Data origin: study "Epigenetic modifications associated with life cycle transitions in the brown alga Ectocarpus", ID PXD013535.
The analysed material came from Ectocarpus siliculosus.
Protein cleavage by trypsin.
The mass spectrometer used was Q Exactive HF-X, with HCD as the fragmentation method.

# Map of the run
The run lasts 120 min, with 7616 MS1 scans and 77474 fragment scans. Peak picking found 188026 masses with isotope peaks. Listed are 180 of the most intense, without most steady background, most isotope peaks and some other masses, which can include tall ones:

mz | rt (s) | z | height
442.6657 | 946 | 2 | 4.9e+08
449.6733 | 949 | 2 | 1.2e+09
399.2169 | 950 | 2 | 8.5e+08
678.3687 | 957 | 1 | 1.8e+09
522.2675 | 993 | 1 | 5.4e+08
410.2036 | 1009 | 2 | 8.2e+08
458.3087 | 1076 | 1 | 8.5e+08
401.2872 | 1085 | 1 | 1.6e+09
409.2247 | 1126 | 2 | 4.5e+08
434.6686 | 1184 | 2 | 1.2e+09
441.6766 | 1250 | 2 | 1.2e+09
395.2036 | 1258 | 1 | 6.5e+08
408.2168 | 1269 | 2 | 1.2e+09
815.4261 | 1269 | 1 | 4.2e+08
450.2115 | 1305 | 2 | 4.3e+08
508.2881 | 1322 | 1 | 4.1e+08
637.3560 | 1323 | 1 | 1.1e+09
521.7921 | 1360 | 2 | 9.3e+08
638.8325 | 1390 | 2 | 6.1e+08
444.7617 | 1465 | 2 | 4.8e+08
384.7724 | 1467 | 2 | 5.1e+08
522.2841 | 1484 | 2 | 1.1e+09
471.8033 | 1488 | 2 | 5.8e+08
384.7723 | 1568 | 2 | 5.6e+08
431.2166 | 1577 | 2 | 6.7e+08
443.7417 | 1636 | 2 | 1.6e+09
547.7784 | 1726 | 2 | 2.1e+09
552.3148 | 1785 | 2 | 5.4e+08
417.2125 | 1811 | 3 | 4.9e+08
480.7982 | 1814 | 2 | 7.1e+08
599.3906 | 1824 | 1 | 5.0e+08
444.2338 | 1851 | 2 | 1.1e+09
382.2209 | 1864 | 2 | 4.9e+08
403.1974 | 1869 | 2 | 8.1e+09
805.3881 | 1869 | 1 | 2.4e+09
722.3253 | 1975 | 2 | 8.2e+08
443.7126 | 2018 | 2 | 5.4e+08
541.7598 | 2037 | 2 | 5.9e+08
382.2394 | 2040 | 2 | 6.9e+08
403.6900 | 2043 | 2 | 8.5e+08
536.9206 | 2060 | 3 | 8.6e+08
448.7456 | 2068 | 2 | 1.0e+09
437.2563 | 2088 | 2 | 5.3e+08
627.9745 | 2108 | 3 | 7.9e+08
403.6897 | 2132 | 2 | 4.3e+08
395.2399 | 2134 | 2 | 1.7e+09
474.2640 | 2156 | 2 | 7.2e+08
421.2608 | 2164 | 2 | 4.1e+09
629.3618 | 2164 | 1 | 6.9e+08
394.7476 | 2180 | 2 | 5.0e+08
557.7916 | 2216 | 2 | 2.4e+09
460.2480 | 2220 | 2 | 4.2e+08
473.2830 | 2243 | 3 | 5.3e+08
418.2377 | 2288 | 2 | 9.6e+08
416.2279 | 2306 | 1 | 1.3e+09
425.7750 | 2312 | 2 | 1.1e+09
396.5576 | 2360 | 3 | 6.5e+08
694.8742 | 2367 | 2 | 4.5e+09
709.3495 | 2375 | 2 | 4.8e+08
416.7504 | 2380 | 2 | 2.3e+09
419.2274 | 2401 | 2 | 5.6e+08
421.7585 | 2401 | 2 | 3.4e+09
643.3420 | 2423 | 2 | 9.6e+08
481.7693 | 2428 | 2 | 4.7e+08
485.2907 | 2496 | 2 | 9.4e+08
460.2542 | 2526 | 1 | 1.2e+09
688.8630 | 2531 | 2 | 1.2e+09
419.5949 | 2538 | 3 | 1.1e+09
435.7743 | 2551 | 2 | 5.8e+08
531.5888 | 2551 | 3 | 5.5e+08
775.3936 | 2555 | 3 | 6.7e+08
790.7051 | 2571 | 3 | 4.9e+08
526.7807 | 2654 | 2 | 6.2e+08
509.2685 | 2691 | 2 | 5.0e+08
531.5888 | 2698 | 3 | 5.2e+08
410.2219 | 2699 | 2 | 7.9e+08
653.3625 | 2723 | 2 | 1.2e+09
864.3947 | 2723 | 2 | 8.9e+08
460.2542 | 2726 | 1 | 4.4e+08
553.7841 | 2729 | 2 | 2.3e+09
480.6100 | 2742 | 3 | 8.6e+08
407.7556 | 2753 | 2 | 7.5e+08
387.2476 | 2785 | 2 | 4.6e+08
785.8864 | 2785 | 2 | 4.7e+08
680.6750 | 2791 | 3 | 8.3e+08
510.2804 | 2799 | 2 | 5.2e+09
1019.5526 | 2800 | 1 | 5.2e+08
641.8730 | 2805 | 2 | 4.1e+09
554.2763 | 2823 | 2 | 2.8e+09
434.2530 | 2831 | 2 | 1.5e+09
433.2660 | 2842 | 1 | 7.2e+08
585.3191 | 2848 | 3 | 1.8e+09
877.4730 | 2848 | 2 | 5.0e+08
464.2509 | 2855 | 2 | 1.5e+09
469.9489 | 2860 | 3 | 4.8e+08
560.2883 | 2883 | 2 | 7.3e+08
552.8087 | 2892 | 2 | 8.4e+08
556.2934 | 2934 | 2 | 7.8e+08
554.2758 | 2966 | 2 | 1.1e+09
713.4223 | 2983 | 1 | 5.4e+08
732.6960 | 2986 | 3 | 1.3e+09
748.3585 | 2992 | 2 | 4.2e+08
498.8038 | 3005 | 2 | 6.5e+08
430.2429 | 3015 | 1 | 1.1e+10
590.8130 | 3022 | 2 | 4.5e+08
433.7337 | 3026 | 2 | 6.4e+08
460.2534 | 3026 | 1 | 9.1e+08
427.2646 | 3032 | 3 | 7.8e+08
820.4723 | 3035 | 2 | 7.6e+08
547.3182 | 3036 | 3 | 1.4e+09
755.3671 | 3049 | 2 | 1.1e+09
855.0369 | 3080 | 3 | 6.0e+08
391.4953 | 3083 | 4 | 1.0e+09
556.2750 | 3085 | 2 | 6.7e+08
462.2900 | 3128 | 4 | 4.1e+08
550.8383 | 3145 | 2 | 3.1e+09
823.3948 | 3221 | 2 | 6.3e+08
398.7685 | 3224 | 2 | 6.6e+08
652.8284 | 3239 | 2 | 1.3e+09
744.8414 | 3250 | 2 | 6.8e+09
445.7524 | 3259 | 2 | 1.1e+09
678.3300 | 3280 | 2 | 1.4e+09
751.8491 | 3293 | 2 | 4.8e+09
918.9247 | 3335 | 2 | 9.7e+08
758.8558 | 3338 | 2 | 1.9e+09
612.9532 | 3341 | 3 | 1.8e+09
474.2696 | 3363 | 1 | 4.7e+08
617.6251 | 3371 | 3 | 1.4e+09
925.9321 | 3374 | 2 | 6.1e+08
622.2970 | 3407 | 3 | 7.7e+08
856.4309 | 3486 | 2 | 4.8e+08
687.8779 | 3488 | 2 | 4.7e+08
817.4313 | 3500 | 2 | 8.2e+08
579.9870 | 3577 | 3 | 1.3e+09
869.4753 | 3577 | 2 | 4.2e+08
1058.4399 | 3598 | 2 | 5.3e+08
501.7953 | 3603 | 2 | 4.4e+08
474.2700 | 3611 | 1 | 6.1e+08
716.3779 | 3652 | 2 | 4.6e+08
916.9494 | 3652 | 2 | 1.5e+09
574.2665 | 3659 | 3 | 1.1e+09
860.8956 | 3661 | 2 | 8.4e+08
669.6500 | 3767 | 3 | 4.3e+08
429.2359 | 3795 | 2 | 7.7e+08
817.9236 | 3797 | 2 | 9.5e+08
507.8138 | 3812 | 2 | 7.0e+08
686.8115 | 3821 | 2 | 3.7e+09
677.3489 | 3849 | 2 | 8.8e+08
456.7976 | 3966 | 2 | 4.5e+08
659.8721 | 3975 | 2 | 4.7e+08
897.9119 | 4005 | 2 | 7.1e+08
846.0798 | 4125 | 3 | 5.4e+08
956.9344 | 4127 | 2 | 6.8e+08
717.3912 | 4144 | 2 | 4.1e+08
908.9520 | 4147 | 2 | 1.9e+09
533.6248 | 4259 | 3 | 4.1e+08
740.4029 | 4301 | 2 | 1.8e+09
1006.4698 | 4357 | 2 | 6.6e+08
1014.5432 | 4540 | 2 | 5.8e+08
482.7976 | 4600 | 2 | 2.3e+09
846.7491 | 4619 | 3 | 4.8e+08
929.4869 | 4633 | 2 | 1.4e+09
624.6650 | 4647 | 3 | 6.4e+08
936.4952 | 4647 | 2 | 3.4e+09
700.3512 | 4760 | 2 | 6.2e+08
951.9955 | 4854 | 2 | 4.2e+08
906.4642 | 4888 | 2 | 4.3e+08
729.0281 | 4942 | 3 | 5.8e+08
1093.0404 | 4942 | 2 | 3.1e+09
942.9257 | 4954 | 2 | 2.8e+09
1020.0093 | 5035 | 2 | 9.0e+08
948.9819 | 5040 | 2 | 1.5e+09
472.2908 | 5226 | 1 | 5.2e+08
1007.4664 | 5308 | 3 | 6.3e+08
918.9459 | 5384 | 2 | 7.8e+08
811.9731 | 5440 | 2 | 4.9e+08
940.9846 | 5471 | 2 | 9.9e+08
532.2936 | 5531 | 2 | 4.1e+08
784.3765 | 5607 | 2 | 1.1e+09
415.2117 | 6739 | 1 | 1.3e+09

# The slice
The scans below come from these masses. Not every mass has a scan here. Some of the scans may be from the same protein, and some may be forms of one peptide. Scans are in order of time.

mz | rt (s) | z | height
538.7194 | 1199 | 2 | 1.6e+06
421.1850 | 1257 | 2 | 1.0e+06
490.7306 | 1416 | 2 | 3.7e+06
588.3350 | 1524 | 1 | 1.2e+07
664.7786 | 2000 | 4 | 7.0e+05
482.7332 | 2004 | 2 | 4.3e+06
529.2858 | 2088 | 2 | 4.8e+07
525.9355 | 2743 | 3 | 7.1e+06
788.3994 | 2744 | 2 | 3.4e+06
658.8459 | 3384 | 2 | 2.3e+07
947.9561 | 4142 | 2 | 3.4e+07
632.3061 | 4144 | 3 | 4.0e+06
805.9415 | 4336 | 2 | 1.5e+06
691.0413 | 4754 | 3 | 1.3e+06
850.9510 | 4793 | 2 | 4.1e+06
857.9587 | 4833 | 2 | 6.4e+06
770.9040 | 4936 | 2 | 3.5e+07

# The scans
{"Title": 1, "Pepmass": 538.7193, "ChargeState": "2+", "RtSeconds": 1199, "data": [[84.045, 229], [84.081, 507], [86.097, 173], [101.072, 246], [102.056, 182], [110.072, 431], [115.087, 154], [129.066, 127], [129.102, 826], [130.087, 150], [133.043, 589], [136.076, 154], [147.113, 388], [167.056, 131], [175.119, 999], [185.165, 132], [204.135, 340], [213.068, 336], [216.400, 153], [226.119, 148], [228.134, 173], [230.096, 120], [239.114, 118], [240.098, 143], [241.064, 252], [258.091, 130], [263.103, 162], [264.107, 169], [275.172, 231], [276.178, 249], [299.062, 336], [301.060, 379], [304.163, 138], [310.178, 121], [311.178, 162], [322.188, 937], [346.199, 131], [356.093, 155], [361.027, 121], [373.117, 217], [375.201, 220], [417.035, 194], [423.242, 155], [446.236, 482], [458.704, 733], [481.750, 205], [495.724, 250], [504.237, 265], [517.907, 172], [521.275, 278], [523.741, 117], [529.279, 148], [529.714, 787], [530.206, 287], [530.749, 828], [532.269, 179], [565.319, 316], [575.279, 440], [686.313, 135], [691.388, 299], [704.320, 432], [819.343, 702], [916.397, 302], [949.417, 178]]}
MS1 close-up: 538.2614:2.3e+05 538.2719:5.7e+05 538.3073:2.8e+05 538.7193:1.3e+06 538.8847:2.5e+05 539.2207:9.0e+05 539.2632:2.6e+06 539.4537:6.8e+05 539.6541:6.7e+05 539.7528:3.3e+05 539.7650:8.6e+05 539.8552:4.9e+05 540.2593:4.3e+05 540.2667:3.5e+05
Marked peaks: 175.119 is y1, 304.163 is y2, 375.201 is y3, 446.236 is y4, 575.279 is y5, 704.320 is y6, 819.343 is y7, 916.397 is y8, 458.704 is y8²⁺, 258.091 is b2, 373.117 is b3, 686.313 is y6-H2O, 133.043 is a1, 230.096 is a2, 529.714 is precursor-H2O²⁺, 530.206 is precursor-NH3²⁺, 84.045 is E-H2O immonium, 102.056 is E immonium
Ranked matches:
- C(+57.02)PDEEAAER (confident, 99%)

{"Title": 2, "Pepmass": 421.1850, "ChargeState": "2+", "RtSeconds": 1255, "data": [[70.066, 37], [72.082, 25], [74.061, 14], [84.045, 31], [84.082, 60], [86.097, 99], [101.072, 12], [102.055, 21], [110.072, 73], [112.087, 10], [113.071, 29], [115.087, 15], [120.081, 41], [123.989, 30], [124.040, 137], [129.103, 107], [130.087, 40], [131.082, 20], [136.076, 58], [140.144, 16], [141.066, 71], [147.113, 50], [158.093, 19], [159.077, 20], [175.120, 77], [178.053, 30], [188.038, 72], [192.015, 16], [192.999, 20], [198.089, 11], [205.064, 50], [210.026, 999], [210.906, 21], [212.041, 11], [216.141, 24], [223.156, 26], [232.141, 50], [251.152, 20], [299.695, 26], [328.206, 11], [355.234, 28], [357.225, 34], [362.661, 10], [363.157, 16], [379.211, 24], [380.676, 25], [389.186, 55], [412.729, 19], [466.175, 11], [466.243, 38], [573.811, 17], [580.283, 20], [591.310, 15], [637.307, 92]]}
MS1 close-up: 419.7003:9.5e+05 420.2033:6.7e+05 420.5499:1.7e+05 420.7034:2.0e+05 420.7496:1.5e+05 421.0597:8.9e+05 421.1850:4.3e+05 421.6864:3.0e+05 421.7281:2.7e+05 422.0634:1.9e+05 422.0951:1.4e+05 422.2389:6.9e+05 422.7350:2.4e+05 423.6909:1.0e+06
Marked peaks: 175.120 is y1, 232.141 is y2, 379.211 is y3, 466.243 is y4, 580.283 is y5, 637.307 is y6, 205.064 is b2, 158.093 is y1-NH3, 141.066 is b2-CH4SO, 198.089 is b3-CH4SO, 389.186 is precursor-CH4SO²⁺, 112.087 is R-NH3 immonium, 120.081 is F immonium
Ranked matches:
- GM(+15.99)GNSFGR (fairly confident, 90%)

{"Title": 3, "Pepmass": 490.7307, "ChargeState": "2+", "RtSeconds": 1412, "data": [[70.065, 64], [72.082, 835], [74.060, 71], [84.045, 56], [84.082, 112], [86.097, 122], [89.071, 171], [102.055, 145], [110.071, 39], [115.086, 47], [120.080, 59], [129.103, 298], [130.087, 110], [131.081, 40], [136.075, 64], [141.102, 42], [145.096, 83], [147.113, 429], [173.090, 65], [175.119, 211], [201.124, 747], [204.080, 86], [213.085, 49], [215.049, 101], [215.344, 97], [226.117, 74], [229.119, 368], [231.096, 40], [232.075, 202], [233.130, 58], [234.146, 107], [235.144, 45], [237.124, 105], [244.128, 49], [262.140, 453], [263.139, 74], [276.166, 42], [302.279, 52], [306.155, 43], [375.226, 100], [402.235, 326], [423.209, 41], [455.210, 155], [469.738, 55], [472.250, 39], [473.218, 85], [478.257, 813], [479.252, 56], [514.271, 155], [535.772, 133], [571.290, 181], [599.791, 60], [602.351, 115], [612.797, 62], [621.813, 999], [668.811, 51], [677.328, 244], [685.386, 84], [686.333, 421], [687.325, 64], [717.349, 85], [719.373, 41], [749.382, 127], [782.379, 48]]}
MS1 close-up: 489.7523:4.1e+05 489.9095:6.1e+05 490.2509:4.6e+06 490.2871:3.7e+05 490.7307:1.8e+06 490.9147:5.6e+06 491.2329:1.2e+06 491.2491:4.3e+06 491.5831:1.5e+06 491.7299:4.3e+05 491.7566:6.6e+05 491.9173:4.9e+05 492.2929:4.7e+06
Marked peaks: 147.113 is y1, 234.146 is y2, 402.235 is y4, 602.351 is y6, 749.382 is y7, 455.210 is y8²⁺, 232.075 is b2, 129.103 is y1-H2O, 130.087 is y1-NH3, 685.386 is y7-CH4SO, 204.080 is a2, 70.065 is P immonium, 84.082 is K-NH3 immonium, 86.097 is L/I immonium
Ranked matches:
- AC(+57.02)M(+15.99)SLPASK (confident, 99%)

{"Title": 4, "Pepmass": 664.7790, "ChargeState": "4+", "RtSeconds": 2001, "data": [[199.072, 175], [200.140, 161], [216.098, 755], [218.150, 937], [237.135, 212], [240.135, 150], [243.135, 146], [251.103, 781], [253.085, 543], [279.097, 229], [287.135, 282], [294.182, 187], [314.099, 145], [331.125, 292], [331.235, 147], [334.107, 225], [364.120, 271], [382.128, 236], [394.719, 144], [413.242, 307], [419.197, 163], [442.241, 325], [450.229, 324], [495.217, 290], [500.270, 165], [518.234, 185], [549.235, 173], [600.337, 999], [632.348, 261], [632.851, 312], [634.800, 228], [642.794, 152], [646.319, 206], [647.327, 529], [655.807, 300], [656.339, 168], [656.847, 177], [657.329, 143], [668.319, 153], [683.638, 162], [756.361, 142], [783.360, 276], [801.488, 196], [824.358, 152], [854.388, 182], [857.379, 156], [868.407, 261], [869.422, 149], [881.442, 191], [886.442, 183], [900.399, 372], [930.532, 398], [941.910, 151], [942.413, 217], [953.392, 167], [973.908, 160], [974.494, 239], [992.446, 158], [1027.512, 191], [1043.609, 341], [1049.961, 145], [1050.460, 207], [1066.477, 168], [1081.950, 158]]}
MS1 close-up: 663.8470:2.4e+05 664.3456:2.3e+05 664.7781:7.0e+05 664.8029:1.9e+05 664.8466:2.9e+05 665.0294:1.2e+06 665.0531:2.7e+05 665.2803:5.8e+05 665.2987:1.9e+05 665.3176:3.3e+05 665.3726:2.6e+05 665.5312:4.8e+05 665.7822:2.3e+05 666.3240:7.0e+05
Marked peaks: 218.150 is y2, 668.319 is y6, 783.360 is y7, 854.388 is y8, 900.399 is y16²⁺, 973.908 is y17²⁺, 1081.950 is y19²⁺, 216.098 is b2, 331.125 is b3, 200.140 is y2-H2O, 868.407 is y16-CH4SO²⁺, 1049.961 is y19-CH4SO²⁺, 199.072 is b2-NH3, 314.099 is b3-NH3, 364.120 is internal DTM(+15.99), 1050.460 is y19-CH4SO²⁺ 13C
Ranked matches:
- SQDYDTM(+15.99)SM(+15.99)AYRPSHADATYDAK (fairly confident, 90%)

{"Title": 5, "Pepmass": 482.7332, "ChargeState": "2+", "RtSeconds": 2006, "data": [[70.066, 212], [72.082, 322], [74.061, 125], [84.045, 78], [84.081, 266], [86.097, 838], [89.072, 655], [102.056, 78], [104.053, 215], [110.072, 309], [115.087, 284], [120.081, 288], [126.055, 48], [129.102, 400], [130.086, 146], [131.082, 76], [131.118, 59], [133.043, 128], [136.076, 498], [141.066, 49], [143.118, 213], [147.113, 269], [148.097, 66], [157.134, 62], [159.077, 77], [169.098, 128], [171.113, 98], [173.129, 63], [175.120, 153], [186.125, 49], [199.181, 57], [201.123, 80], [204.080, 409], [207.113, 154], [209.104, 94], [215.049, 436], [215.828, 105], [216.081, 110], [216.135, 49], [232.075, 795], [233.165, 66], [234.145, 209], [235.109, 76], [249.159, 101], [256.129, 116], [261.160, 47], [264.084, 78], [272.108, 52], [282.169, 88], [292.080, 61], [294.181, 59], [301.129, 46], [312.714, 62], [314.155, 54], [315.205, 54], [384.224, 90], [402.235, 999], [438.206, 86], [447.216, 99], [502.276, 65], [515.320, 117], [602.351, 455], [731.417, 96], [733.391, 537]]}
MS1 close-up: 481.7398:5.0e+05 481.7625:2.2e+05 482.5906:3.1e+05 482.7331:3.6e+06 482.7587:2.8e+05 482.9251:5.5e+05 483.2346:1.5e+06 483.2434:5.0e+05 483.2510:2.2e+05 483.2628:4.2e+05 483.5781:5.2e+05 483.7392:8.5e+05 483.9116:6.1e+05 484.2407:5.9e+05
Against scan 3, this peptide measures about 16.00 Da lighter. Recurring here: that scan's b2, y1, y2, y4 and y6. Moved by the same mass, divided by the ion's charge: scan 3's y7 to 733.391, y8²⁺ to 447.216.
Marked peaks: 147.113 is y1, 234.145 is y2, 402.235 is y4, 515.320 is y5, 602.351 is y6, 733.391 is y7, 447.216 is y8²⁺, 232.075 is b2, 129.102 is y1-H2O, 130.086 is y1-NH3, 216.135 is y2-H2O, 384.224 is y4-H2O, 249.159 is y5-H2O²⁺, 438.206 is y8-H2O²⁺, 204.080 is a2, 131.082 is internal AS-CO, 141.066 is internal AS-H2O, 159.077 is internal AS, 169.098 is internal PA, 173.129 is internal SL-CO, 201.123 is internal SL, 256.129 is internal PAS, 264.084 is internal C(+57.02)M-CO, 292.080 is internal C(+57.02)M, 70.066 is P immonium, 84.081 is K-NH3 immonium, 86.097 is L/I immonium, 104.053 is M immonium, 133.043 is C(cam) immonium
Ranked matches:
- AC(+57.02)MSLPASK (confident, 99%)

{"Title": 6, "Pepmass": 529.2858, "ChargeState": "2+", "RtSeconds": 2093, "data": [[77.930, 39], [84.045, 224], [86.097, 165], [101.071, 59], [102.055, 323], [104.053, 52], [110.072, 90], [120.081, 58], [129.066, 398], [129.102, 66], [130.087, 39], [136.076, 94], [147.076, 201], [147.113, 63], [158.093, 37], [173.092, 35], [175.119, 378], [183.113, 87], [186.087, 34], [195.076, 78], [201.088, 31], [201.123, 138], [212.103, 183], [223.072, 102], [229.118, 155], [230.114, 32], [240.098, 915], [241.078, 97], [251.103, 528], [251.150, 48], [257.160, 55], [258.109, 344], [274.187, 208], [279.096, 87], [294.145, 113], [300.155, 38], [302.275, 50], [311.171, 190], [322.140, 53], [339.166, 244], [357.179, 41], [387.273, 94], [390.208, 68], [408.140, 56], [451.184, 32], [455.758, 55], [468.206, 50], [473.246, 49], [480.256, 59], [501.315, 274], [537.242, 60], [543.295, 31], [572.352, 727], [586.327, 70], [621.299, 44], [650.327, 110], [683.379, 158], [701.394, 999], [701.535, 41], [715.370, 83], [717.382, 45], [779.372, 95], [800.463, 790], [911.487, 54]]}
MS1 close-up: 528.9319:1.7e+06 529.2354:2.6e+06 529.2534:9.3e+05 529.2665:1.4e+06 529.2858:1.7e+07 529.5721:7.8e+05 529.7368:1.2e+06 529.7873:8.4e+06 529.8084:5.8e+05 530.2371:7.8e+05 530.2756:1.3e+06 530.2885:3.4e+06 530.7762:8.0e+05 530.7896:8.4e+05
Marked peaks: 175.119 is y1, 274.187 is y2, 387.273 is y3, 501.315 is y4, 572.352 is y5, 701.394 is y6, 800.463 is y7, 258.109 is b2, 357.179 is b3, 158.093 is y1-NH3, 257.160 is y2-NH3, 683.379 is y6-H2O, 911.487 is y8-NH3, 455.758 is y8-H2O²⁺, 240.098 is b2-H2O, 339.166 is b3-H2O, 468.206 is b4-H2O, 102.055 is a1, 230.114 is a2, 173.092 is internal EA-CO, 186.087 is internal AN, 201.088 is internal EA, 201.123 is internal VE-CO, 229.118 is internal VE, 300.155 is internal VEA, 84.045 is E-H2O immonium, 86.097 is L/I immonium, 101.071 is Q immonium
Ranked matches:
- EQVEANIVR (confident, 99%)
Probably co-isolated: DYELM(+15.99)TNR (2+), giving 279.096 is b2, 390.208 is y3, 408.140 is b3, 537.242 is y4, 650.327 is y5, 779.372 is y6

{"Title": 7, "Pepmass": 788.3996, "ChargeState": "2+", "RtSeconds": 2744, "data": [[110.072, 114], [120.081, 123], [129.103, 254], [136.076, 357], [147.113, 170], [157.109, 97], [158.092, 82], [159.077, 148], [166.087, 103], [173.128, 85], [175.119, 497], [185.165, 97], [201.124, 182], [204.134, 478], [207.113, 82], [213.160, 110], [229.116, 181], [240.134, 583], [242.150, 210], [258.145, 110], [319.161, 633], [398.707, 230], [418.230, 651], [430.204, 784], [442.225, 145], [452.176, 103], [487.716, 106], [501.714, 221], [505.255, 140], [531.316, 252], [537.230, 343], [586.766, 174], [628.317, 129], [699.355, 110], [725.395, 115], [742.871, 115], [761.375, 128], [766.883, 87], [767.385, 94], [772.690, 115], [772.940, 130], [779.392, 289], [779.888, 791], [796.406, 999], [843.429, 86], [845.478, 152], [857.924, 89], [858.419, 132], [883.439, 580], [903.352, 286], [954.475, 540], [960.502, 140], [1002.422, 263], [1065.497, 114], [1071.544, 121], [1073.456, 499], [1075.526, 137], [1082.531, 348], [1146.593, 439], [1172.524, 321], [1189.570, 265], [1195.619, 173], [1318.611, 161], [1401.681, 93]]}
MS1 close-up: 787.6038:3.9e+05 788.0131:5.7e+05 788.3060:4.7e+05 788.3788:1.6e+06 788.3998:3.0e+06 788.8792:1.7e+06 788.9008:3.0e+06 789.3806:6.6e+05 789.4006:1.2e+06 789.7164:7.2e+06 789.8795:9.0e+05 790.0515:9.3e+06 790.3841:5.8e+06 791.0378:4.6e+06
Marked peaks: 175.119 is y1, 505.255 is y4, 1146.593 is y11, 430.204 is b4, 843.429 is b9, 1071.544 is b11, 1401.681 is b14, 157.109 is y1-H2O, 158.092 is y1-NH3, 779.392 is precursor-H2O²⁺, 779.888 is precursor-NH3²⁺, 240.134 is internal SIG-H2O, 258.145 is internal SIG
Ranked matches:
- RTGDSIGGVVEC(+57.02)VAR (fairly confident, 90%)

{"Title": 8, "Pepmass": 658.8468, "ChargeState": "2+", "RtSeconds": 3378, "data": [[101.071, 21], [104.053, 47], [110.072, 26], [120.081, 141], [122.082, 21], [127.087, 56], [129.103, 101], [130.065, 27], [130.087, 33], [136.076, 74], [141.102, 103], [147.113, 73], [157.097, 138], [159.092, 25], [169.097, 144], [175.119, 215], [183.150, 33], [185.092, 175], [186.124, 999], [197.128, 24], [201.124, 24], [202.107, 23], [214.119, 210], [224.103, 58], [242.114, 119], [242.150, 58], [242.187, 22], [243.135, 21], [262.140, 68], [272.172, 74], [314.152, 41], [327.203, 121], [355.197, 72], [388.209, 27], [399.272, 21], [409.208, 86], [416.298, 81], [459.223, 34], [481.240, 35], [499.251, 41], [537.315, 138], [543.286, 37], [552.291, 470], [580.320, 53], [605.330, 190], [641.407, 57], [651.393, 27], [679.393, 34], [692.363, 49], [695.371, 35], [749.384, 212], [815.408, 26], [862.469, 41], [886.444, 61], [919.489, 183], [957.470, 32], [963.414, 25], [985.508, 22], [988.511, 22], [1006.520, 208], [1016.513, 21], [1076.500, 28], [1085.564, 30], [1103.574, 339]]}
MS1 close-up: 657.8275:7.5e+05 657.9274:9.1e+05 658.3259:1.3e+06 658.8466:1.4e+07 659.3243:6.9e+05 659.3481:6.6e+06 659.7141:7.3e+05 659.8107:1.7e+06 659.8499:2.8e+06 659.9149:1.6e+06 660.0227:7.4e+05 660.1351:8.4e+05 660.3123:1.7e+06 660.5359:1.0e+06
Marked peaks: 147.113 is y1, 262.140 is y2, 409.208 is y3, 605.330 is y5, 692.363 is y6, 749.384 is y7, 862.469 is y8, 919.489 is y9, 1006.520 is y10, 1103.574 is y11, 552.291 is y11²⁺, 214.119 is b2, 129.103 is y1-H2O, 130.087 is y1-NH3, 988.511 is y10-H2O, 1085.564 is y11-H2O, 543.286 is y11-H2O²⁺, 186.124 is a2, 157.097 is internal PS-CO, 185.092 is internal PS, 197.128 is internal VP, 224.103 is internal PSG-H2O, 242.114 is internal PSG, 355.197 is internal PSGL, 459.223 is internal PVFD, 499.251 is internal PSGLGS, 120.081 is F immonium
Ranked matches:
- NVPSGLGSPVFDK (confident, 99%)
Probably co-isolated: LSMVAYDPAPPR (2+), giving 175.119 is y1, 201.124 is b2, 272.172 is y2, 537.315 is y5, 815.408 is y7, 886.444 is y8, 985.508 is y9

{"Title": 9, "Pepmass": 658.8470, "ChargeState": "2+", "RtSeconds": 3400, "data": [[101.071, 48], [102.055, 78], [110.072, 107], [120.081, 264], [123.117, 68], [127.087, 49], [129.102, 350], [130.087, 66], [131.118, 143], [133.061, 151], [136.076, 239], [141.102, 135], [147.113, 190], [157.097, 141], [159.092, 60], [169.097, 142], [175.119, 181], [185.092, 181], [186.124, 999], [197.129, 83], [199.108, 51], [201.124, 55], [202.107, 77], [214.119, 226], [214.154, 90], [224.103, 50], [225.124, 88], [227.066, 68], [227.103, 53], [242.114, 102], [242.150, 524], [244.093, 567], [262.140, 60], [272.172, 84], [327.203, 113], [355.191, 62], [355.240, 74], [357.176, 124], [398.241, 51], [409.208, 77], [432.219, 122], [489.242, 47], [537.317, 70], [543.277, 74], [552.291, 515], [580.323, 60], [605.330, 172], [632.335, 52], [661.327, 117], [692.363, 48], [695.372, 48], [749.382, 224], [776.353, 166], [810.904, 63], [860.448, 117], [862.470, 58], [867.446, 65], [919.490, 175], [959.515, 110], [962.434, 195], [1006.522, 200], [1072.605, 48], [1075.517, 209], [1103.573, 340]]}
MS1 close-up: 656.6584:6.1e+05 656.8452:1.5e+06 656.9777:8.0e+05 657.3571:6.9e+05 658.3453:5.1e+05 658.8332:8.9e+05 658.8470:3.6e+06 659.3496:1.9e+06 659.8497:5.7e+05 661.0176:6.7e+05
Same precursor as scan 8 and at about the same time. The peaks in common include that scan's y5, y6, y7, y8, y9, y10, y11 and y11²⁺.
Marked peaks: 147.113 is y1, 262.140 is y2, 409.208 is y3, 605.330 is y5, 692.363 is y6, 749.382 is y7, 862.470 is y8, 919.490 is y9, 1006.522 is y10, 1103.573 is y11, 552.291 is y11²⁺, 214.119 is b2, 129.102 is y1-H2O, 130.087 is y1-NH3, 186.124 is a2, 224.103 is internal PSG-H2O, 242.114 is internal PSG, 120.081 is F immonium
Ranked matches:
- NVPSGLGSPVFDK (confident, 99%)
Probably co-isolated: LQIWDTAGQER (2+), giving 175.119 is y1, 242.150 is b2, 432.219 is y3, 489.242 is y4, 661.327 is y6, 776.353 is y7, 962.434 is y8, 1075.517 is y9

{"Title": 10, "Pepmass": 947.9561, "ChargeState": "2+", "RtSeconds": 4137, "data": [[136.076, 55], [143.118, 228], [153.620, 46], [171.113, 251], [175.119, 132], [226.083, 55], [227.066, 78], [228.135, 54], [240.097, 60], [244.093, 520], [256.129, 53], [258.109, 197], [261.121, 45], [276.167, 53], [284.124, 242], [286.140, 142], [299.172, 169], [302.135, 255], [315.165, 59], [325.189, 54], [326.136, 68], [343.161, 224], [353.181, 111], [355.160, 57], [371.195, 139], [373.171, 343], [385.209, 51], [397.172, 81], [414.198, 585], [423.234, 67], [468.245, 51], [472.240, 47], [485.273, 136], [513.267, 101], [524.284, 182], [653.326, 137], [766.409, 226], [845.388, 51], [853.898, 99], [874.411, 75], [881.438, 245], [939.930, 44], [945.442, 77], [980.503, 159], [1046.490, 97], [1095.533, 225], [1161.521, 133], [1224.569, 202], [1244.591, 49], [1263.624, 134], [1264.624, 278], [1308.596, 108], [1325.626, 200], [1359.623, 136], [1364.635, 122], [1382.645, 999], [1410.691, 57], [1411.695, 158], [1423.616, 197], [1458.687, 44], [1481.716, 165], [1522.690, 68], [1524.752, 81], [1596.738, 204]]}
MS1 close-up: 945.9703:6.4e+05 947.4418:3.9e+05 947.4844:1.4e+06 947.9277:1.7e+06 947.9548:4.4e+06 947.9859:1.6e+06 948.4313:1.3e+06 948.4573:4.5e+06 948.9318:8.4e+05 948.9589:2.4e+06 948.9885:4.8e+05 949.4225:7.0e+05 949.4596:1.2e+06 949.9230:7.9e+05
Marked peaks: 175.119 is y1, 276.167 is y2, 423.234 is y3, 524.284 is y4, 653.326 is y5, 766.409 is y6, 881.438 is y7, 980.503 is y8, 1095.533 is y9, 1224.569 is y10, 1325.626 is y11, 1382.645 is y12, 1481.716 is y13, 1596.738 is y14, 171.113 is b2, 299.172 is b3, 414.198 is b4, 513.267 is b5, 1308.596 is y11-NH3, 1364.635 is y12-H2O, 853.898 is y15-H2O²⁺, 397.172 is b4-NH3, 143.118 is a2, 485.273 is a5, 228.135 is internal VQ, 244.093 is internal QD, 343.161 is internal VQD, 373.171 is internal DVGT
Ranked matches:
- AVQDVGTEDVDLETFTR (confident, 99%)

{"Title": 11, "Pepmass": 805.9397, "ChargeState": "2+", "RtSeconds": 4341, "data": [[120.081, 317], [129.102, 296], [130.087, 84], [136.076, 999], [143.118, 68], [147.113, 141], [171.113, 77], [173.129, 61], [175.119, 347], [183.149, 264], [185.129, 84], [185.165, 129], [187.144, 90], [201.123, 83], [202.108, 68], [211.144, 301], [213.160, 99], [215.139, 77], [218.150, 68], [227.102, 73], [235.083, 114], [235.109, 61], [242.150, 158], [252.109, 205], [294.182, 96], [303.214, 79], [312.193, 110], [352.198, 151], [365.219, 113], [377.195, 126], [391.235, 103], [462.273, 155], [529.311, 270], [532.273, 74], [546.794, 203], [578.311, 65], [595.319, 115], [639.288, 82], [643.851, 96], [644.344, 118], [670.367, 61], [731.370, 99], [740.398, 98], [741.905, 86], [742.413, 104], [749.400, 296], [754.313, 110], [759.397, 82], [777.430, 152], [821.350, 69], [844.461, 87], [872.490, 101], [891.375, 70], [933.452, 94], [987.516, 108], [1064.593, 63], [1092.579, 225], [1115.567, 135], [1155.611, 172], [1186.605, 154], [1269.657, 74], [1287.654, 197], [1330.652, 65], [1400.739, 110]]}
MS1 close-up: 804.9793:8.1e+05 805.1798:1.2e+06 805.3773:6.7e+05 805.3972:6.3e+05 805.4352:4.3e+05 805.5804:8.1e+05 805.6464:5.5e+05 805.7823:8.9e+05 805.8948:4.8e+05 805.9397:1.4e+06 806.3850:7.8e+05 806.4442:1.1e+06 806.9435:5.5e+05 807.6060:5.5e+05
Marked peaks: 175.119 is y1, 532.273 is y4, 759.397 is y6, 872.490 is y7, 987.516 is y8, 1115.567 is y9, 1186.605 is y10, 1287.654 is y11, 1400.739 is y12, 749.400 is y13²⁺, 211.144 is b2, 740.398 is y13-H2O²⁺, 183.149 is a2, 294.182 is internal PLT-H2O, 312.193 is internal PLT
Ranked matches:
- IPLTAQDIQVELDR (confident, 99%)

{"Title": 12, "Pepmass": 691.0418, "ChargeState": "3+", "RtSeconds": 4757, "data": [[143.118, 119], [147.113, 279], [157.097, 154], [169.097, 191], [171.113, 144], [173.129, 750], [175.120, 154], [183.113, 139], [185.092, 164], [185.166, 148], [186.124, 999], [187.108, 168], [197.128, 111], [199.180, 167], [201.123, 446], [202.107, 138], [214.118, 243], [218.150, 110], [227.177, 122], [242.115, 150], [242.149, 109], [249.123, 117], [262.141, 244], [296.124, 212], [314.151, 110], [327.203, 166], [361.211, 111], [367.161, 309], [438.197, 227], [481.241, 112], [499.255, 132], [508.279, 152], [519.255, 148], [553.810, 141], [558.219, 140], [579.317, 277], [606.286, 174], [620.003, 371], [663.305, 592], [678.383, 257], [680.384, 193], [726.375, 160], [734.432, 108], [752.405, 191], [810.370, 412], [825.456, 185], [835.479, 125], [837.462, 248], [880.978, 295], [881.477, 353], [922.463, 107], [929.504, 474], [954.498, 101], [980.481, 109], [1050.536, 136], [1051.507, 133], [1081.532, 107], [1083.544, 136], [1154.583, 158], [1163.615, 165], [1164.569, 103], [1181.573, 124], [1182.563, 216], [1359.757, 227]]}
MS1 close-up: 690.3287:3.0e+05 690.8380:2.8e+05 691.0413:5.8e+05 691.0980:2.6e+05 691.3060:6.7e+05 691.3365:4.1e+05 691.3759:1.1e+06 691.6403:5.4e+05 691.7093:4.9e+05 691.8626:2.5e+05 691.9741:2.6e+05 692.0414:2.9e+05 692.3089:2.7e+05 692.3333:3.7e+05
Relative to scan 9, this peptide measures about 754.42 Da heavier. Shared peaks include scan 9's b2 and y1. Moved by the same mass, divided by the ion's charge: scan 9's y5 to 1359.757 (y12 here), y11²⁺ to 929.504 (y18²⁺ here).
Marked peaks: 147.113 is y1, 218.150 is y2, 1359.757 is y12, 680.384 is y12²⁺, 752.405 is y14²⁺, 837.462 is y16²⁺, 880.978 is y17²⁺, 929.504 is y18²⁺, 620.003 is y18³⁺, 214.118 is b2, 201.123 is y2-NH3, 438.197 is b5-NH3, 954.498 is b19-NH3²⁺, 186.124 is a2, 242.115 is internal PSG, 499.255 is internal PSGLGS, 881.477 is y17²⁺ 13C
Ranked matches:
- NVPSGLGSPVFDKLEAELAK (fairly confident, 90%)

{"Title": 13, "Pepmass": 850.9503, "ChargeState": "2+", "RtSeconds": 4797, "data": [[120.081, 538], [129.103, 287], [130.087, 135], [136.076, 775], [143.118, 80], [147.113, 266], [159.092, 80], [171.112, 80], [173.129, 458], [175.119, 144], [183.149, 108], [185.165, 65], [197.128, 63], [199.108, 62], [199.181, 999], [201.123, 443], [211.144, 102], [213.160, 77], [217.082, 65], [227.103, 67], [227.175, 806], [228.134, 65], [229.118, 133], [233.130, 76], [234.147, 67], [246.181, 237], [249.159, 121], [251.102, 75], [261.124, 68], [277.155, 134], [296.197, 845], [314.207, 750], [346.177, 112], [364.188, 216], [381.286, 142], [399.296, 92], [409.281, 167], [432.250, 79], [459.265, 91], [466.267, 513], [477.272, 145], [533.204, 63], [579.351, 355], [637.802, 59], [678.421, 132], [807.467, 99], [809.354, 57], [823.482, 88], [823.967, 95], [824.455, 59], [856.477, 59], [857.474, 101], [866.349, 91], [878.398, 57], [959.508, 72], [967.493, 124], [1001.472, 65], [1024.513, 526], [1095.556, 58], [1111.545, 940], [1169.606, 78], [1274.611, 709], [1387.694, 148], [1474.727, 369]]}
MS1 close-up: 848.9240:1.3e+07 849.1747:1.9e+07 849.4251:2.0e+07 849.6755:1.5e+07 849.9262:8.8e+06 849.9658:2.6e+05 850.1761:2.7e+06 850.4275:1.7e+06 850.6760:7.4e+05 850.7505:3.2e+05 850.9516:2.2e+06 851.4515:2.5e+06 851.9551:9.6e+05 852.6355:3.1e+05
Marked peaks: 147.113 is y1, 246.181 is y2, 466.267 is y4, 579.351 is y5, 678.421 is y6, 807.467 is y7, 967.493 is y8, 1024.513 is y9, 1111.545 is y10, 1274.611 is y11, 1387.694 is y12, 1474.727 is y13, 227.175 is b2, 314.207 is b3, 129.103 is y1-H2O, 130.087 is y1-NH3, 296.197 is b3-H2O, 409.281 is b4-H2O, 199.181 is a2, 143.118 is internal LG-CO, 171.112 is internal LG, 173.129 is internal LS-CO, 185.165 is internal VL-CO, 201.123 is internal LS, 213.160 is internal VL, 229.118 is internal EV, 249.159 is internal LY-CO, 251.102 is internal YS, 277.155 is internal LY, 346.177 is internal SLY-H2O, 364.188 is internal SLY, 477.272 is internal LSLY, 136.076 is Y immonium
Ranked matches:
- LLSLYSGC(+57.02)EVLGYVK (confident, 99%)

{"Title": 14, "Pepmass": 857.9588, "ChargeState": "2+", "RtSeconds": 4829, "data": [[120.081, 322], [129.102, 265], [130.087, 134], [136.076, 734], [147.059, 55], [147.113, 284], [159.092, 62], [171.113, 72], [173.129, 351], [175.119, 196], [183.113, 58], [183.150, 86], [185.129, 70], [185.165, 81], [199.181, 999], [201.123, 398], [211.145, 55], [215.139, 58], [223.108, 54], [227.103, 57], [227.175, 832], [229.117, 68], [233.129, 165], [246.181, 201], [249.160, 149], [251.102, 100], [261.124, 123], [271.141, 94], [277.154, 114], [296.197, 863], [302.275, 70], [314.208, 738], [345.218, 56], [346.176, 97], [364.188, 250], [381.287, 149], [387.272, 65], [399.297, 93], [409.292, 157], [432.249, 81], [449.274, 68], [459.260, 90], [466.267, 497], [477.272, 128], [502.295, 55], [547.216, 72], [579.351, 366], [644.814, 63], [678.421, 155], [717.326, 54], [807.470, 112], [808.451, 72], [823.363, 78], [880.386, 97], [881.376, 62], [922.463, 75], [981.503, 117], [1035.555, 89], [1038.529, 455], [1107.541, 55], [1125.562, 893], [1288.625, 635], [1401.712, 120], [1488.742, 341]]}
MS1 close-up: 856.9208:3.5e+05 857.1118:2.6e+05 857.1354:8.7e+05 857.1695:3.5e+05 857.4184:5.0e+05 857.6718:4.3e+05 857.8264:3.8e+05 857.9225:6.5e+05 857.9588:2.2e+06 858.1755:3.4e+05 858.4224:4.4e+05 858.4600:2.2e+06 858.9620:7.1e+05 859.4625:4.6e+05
Compared with scan 13, the neutral mass is about 14.02 Da heavier. The peaks in common include scan 13's b2, b3, y1, y2, y4, y5, y6 and y7. Shifted by that mass: scan 13's y8 to 981.503, y9 to 1038.529, y10 to 1125.562, y11 to 1288.625, y12 to 1401.712.
Marked peaks: 147.113 is y1, 246.181 is y2, 466.267 is y4, 579.351 is y5, 678.421 is y6, 807.470 is y7, 981.503 is y8, 1038.529 is y9, 1125.562 is y10, 1288.625 is y11, 644.814 is y11²⁺, 1401.712 is y12, 1488.742 is y13, 227.175 is b2, 314.208 is b3, 129.102 is y1-H2O, 130.087 is y1-NH3, 296.197 is b3-H2O, 199.181 is a2, 171.113 is internal LG, 173.129 is internal LS-CO, 183.113 is internal LS-H2O, 201.123 is internal LS, 223.108 is internal YS-CO, 229.117 is internal EV, 249.160 is internal LY-CO, 251.102 is internal YS, 277.154 is internal LY, 346.176 is internal SLY-H2O, 364.188 is internal SLY, 477.272 is internal LSLY, 136.076 is Y immonium
Ranked matches:
- LLSLYSGC(+71.04)EVLGYVK (fairly confident, 90%)

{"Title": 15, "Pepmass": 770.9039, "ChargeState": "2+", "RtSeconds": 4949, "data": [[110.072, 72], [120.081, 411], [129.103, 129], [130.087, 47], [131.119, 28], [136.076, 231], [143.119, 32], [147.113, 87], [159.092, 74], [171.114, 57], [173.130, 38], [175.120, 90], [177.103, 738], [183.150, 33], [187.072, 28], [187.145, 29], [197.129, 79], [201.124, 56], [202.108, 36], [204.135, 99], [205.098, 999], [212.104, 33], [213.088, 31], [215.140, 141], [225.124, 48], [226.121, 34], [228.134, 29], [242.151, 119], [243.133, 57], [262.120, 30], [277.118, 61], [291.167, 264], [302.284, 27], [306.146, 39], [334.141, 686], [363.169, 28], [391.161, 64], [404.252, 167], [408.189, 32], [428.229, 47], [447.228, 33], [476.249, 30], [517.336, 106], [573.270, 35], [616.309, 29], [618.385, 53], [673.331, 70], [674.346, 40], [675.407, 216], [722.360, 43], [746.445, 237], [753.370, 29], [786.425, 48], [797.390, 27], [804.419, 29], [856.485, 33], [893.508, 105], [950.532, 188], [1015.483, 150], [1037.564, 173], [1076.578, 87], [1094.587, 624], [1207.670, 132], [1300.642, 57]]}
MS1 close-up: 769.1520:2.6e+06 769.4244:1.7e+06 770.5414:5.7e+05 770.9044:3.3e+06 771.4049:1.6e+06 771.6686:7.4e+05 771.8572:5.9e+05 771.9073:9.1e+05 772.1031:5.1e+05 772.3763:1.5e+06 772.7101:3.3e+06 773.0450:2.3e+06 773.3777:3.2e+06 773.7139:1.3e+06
Marked peaks: 147.113 is y1, 204.135 is y2, 291.167 is y3, 404.252 is y4, 517.336 is y5, 618.385 is y6, 675.407 is y7, 746.445 is y8, 893.508 is y9, 950.532 is y10, 1037.564 is y11, 1094.587 is y12, 1207.670 is y13, 205.098 is b2, 334.141 is b3, 447.228 is b4, 129.103 is y1-H2O, 130.087 is y1-NH3, 1076.578 is y12-H2O, 573.270 is b6-H2O, 177.103 is a2, 306.146 is a3, 143.119 is internal IG-CO, 171.114 is internal IG, 173.130 is internal LS-CO, 187.145 is internal TL-CO, 197.129 is internal TL-H2O, 201.124 is internal LS, 215.140 is internal TL, 225.124 is internal EI-H2O, 243.133 is internal EI, 277.118 is internal FE, 363.169 is internal SGFA, 120.081 is F immonium
Ranked matches:
- GFEIGSGFAGTLLSGK (confident, 99%)

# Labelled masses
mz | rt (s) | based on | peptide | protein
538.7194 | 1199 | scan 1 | C(+57.02)PDEEAAER | chorismate synthase (D8LKW5)
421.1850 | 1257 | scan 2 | GM(+15.99)GNSFGR | chorismate synthase (D8LKW5)
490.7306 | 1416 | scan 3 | AC(+57.02)M(+15.99)SLPASK | chorismate synthase (D8LKW5)
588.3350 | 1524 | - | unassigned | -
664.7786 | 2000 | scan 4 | SQDYDTM(+15.99)SM(+15.99)AYRPSHADATYDAK | chorismate synthase (D8LKW5)
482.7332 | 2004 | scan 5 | AC(+57.02)MSLPASK | chorismate synthase (D8LKW5)
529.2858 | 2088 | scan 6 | EQVEANIVR | chorismate synthase (D8LKW5)
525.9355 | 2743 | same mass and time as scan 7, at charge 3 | RTGDSIGGVVEC(+57.02)VAR | chorismate synthase (D8LKW5)
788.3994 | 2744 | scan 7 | RTGDSIGGVVEC(+57.02)VAR | chorismate synthase (D8LKW5)
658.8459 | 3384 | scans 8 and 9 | NVPSGLGSPVFDK | chorismate synthase (D8LKW5)
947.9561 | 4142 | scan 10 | AVQDVGTEDVDLETFTR | chorismate synthase (D8LKW5)
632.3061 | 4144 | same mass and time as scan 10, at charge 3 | AVQDVGTEDVDLETFTR | chorismate synthase (D8LKW5)
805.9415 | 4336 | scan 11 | IPLTAQDIQVELDR | chorismate synthase (D8LKW5)
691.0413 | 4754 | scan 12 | NVPSGLGSPVFDKLEAELAK | chorismate synthase (D8LKW5)
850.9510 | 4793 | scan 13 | LLSLYSGC(+57.02)EVLGYVK | chorismate synthase (D8LKW5)
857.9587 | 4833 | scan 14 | LLSLYSGC(+71.04)EVLGYVK | chorismate synthase (D8LKW5)
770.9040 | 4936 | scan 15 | GFEIGSGFAGTLLSGK | chorismate synthase (D8LKW5)

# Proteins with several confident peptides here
- Scans 1, 2, 3, 4, 5, 6, 7, 8, 9, 10, 11, 12, 13, 14 and 15: 12 peptides of chorismate synthase (Esi_0031_0082, D8LKW5). These scans cover residues 43-50, 76-89, 135-157, 187-236 and 246-305 of its 437 residues.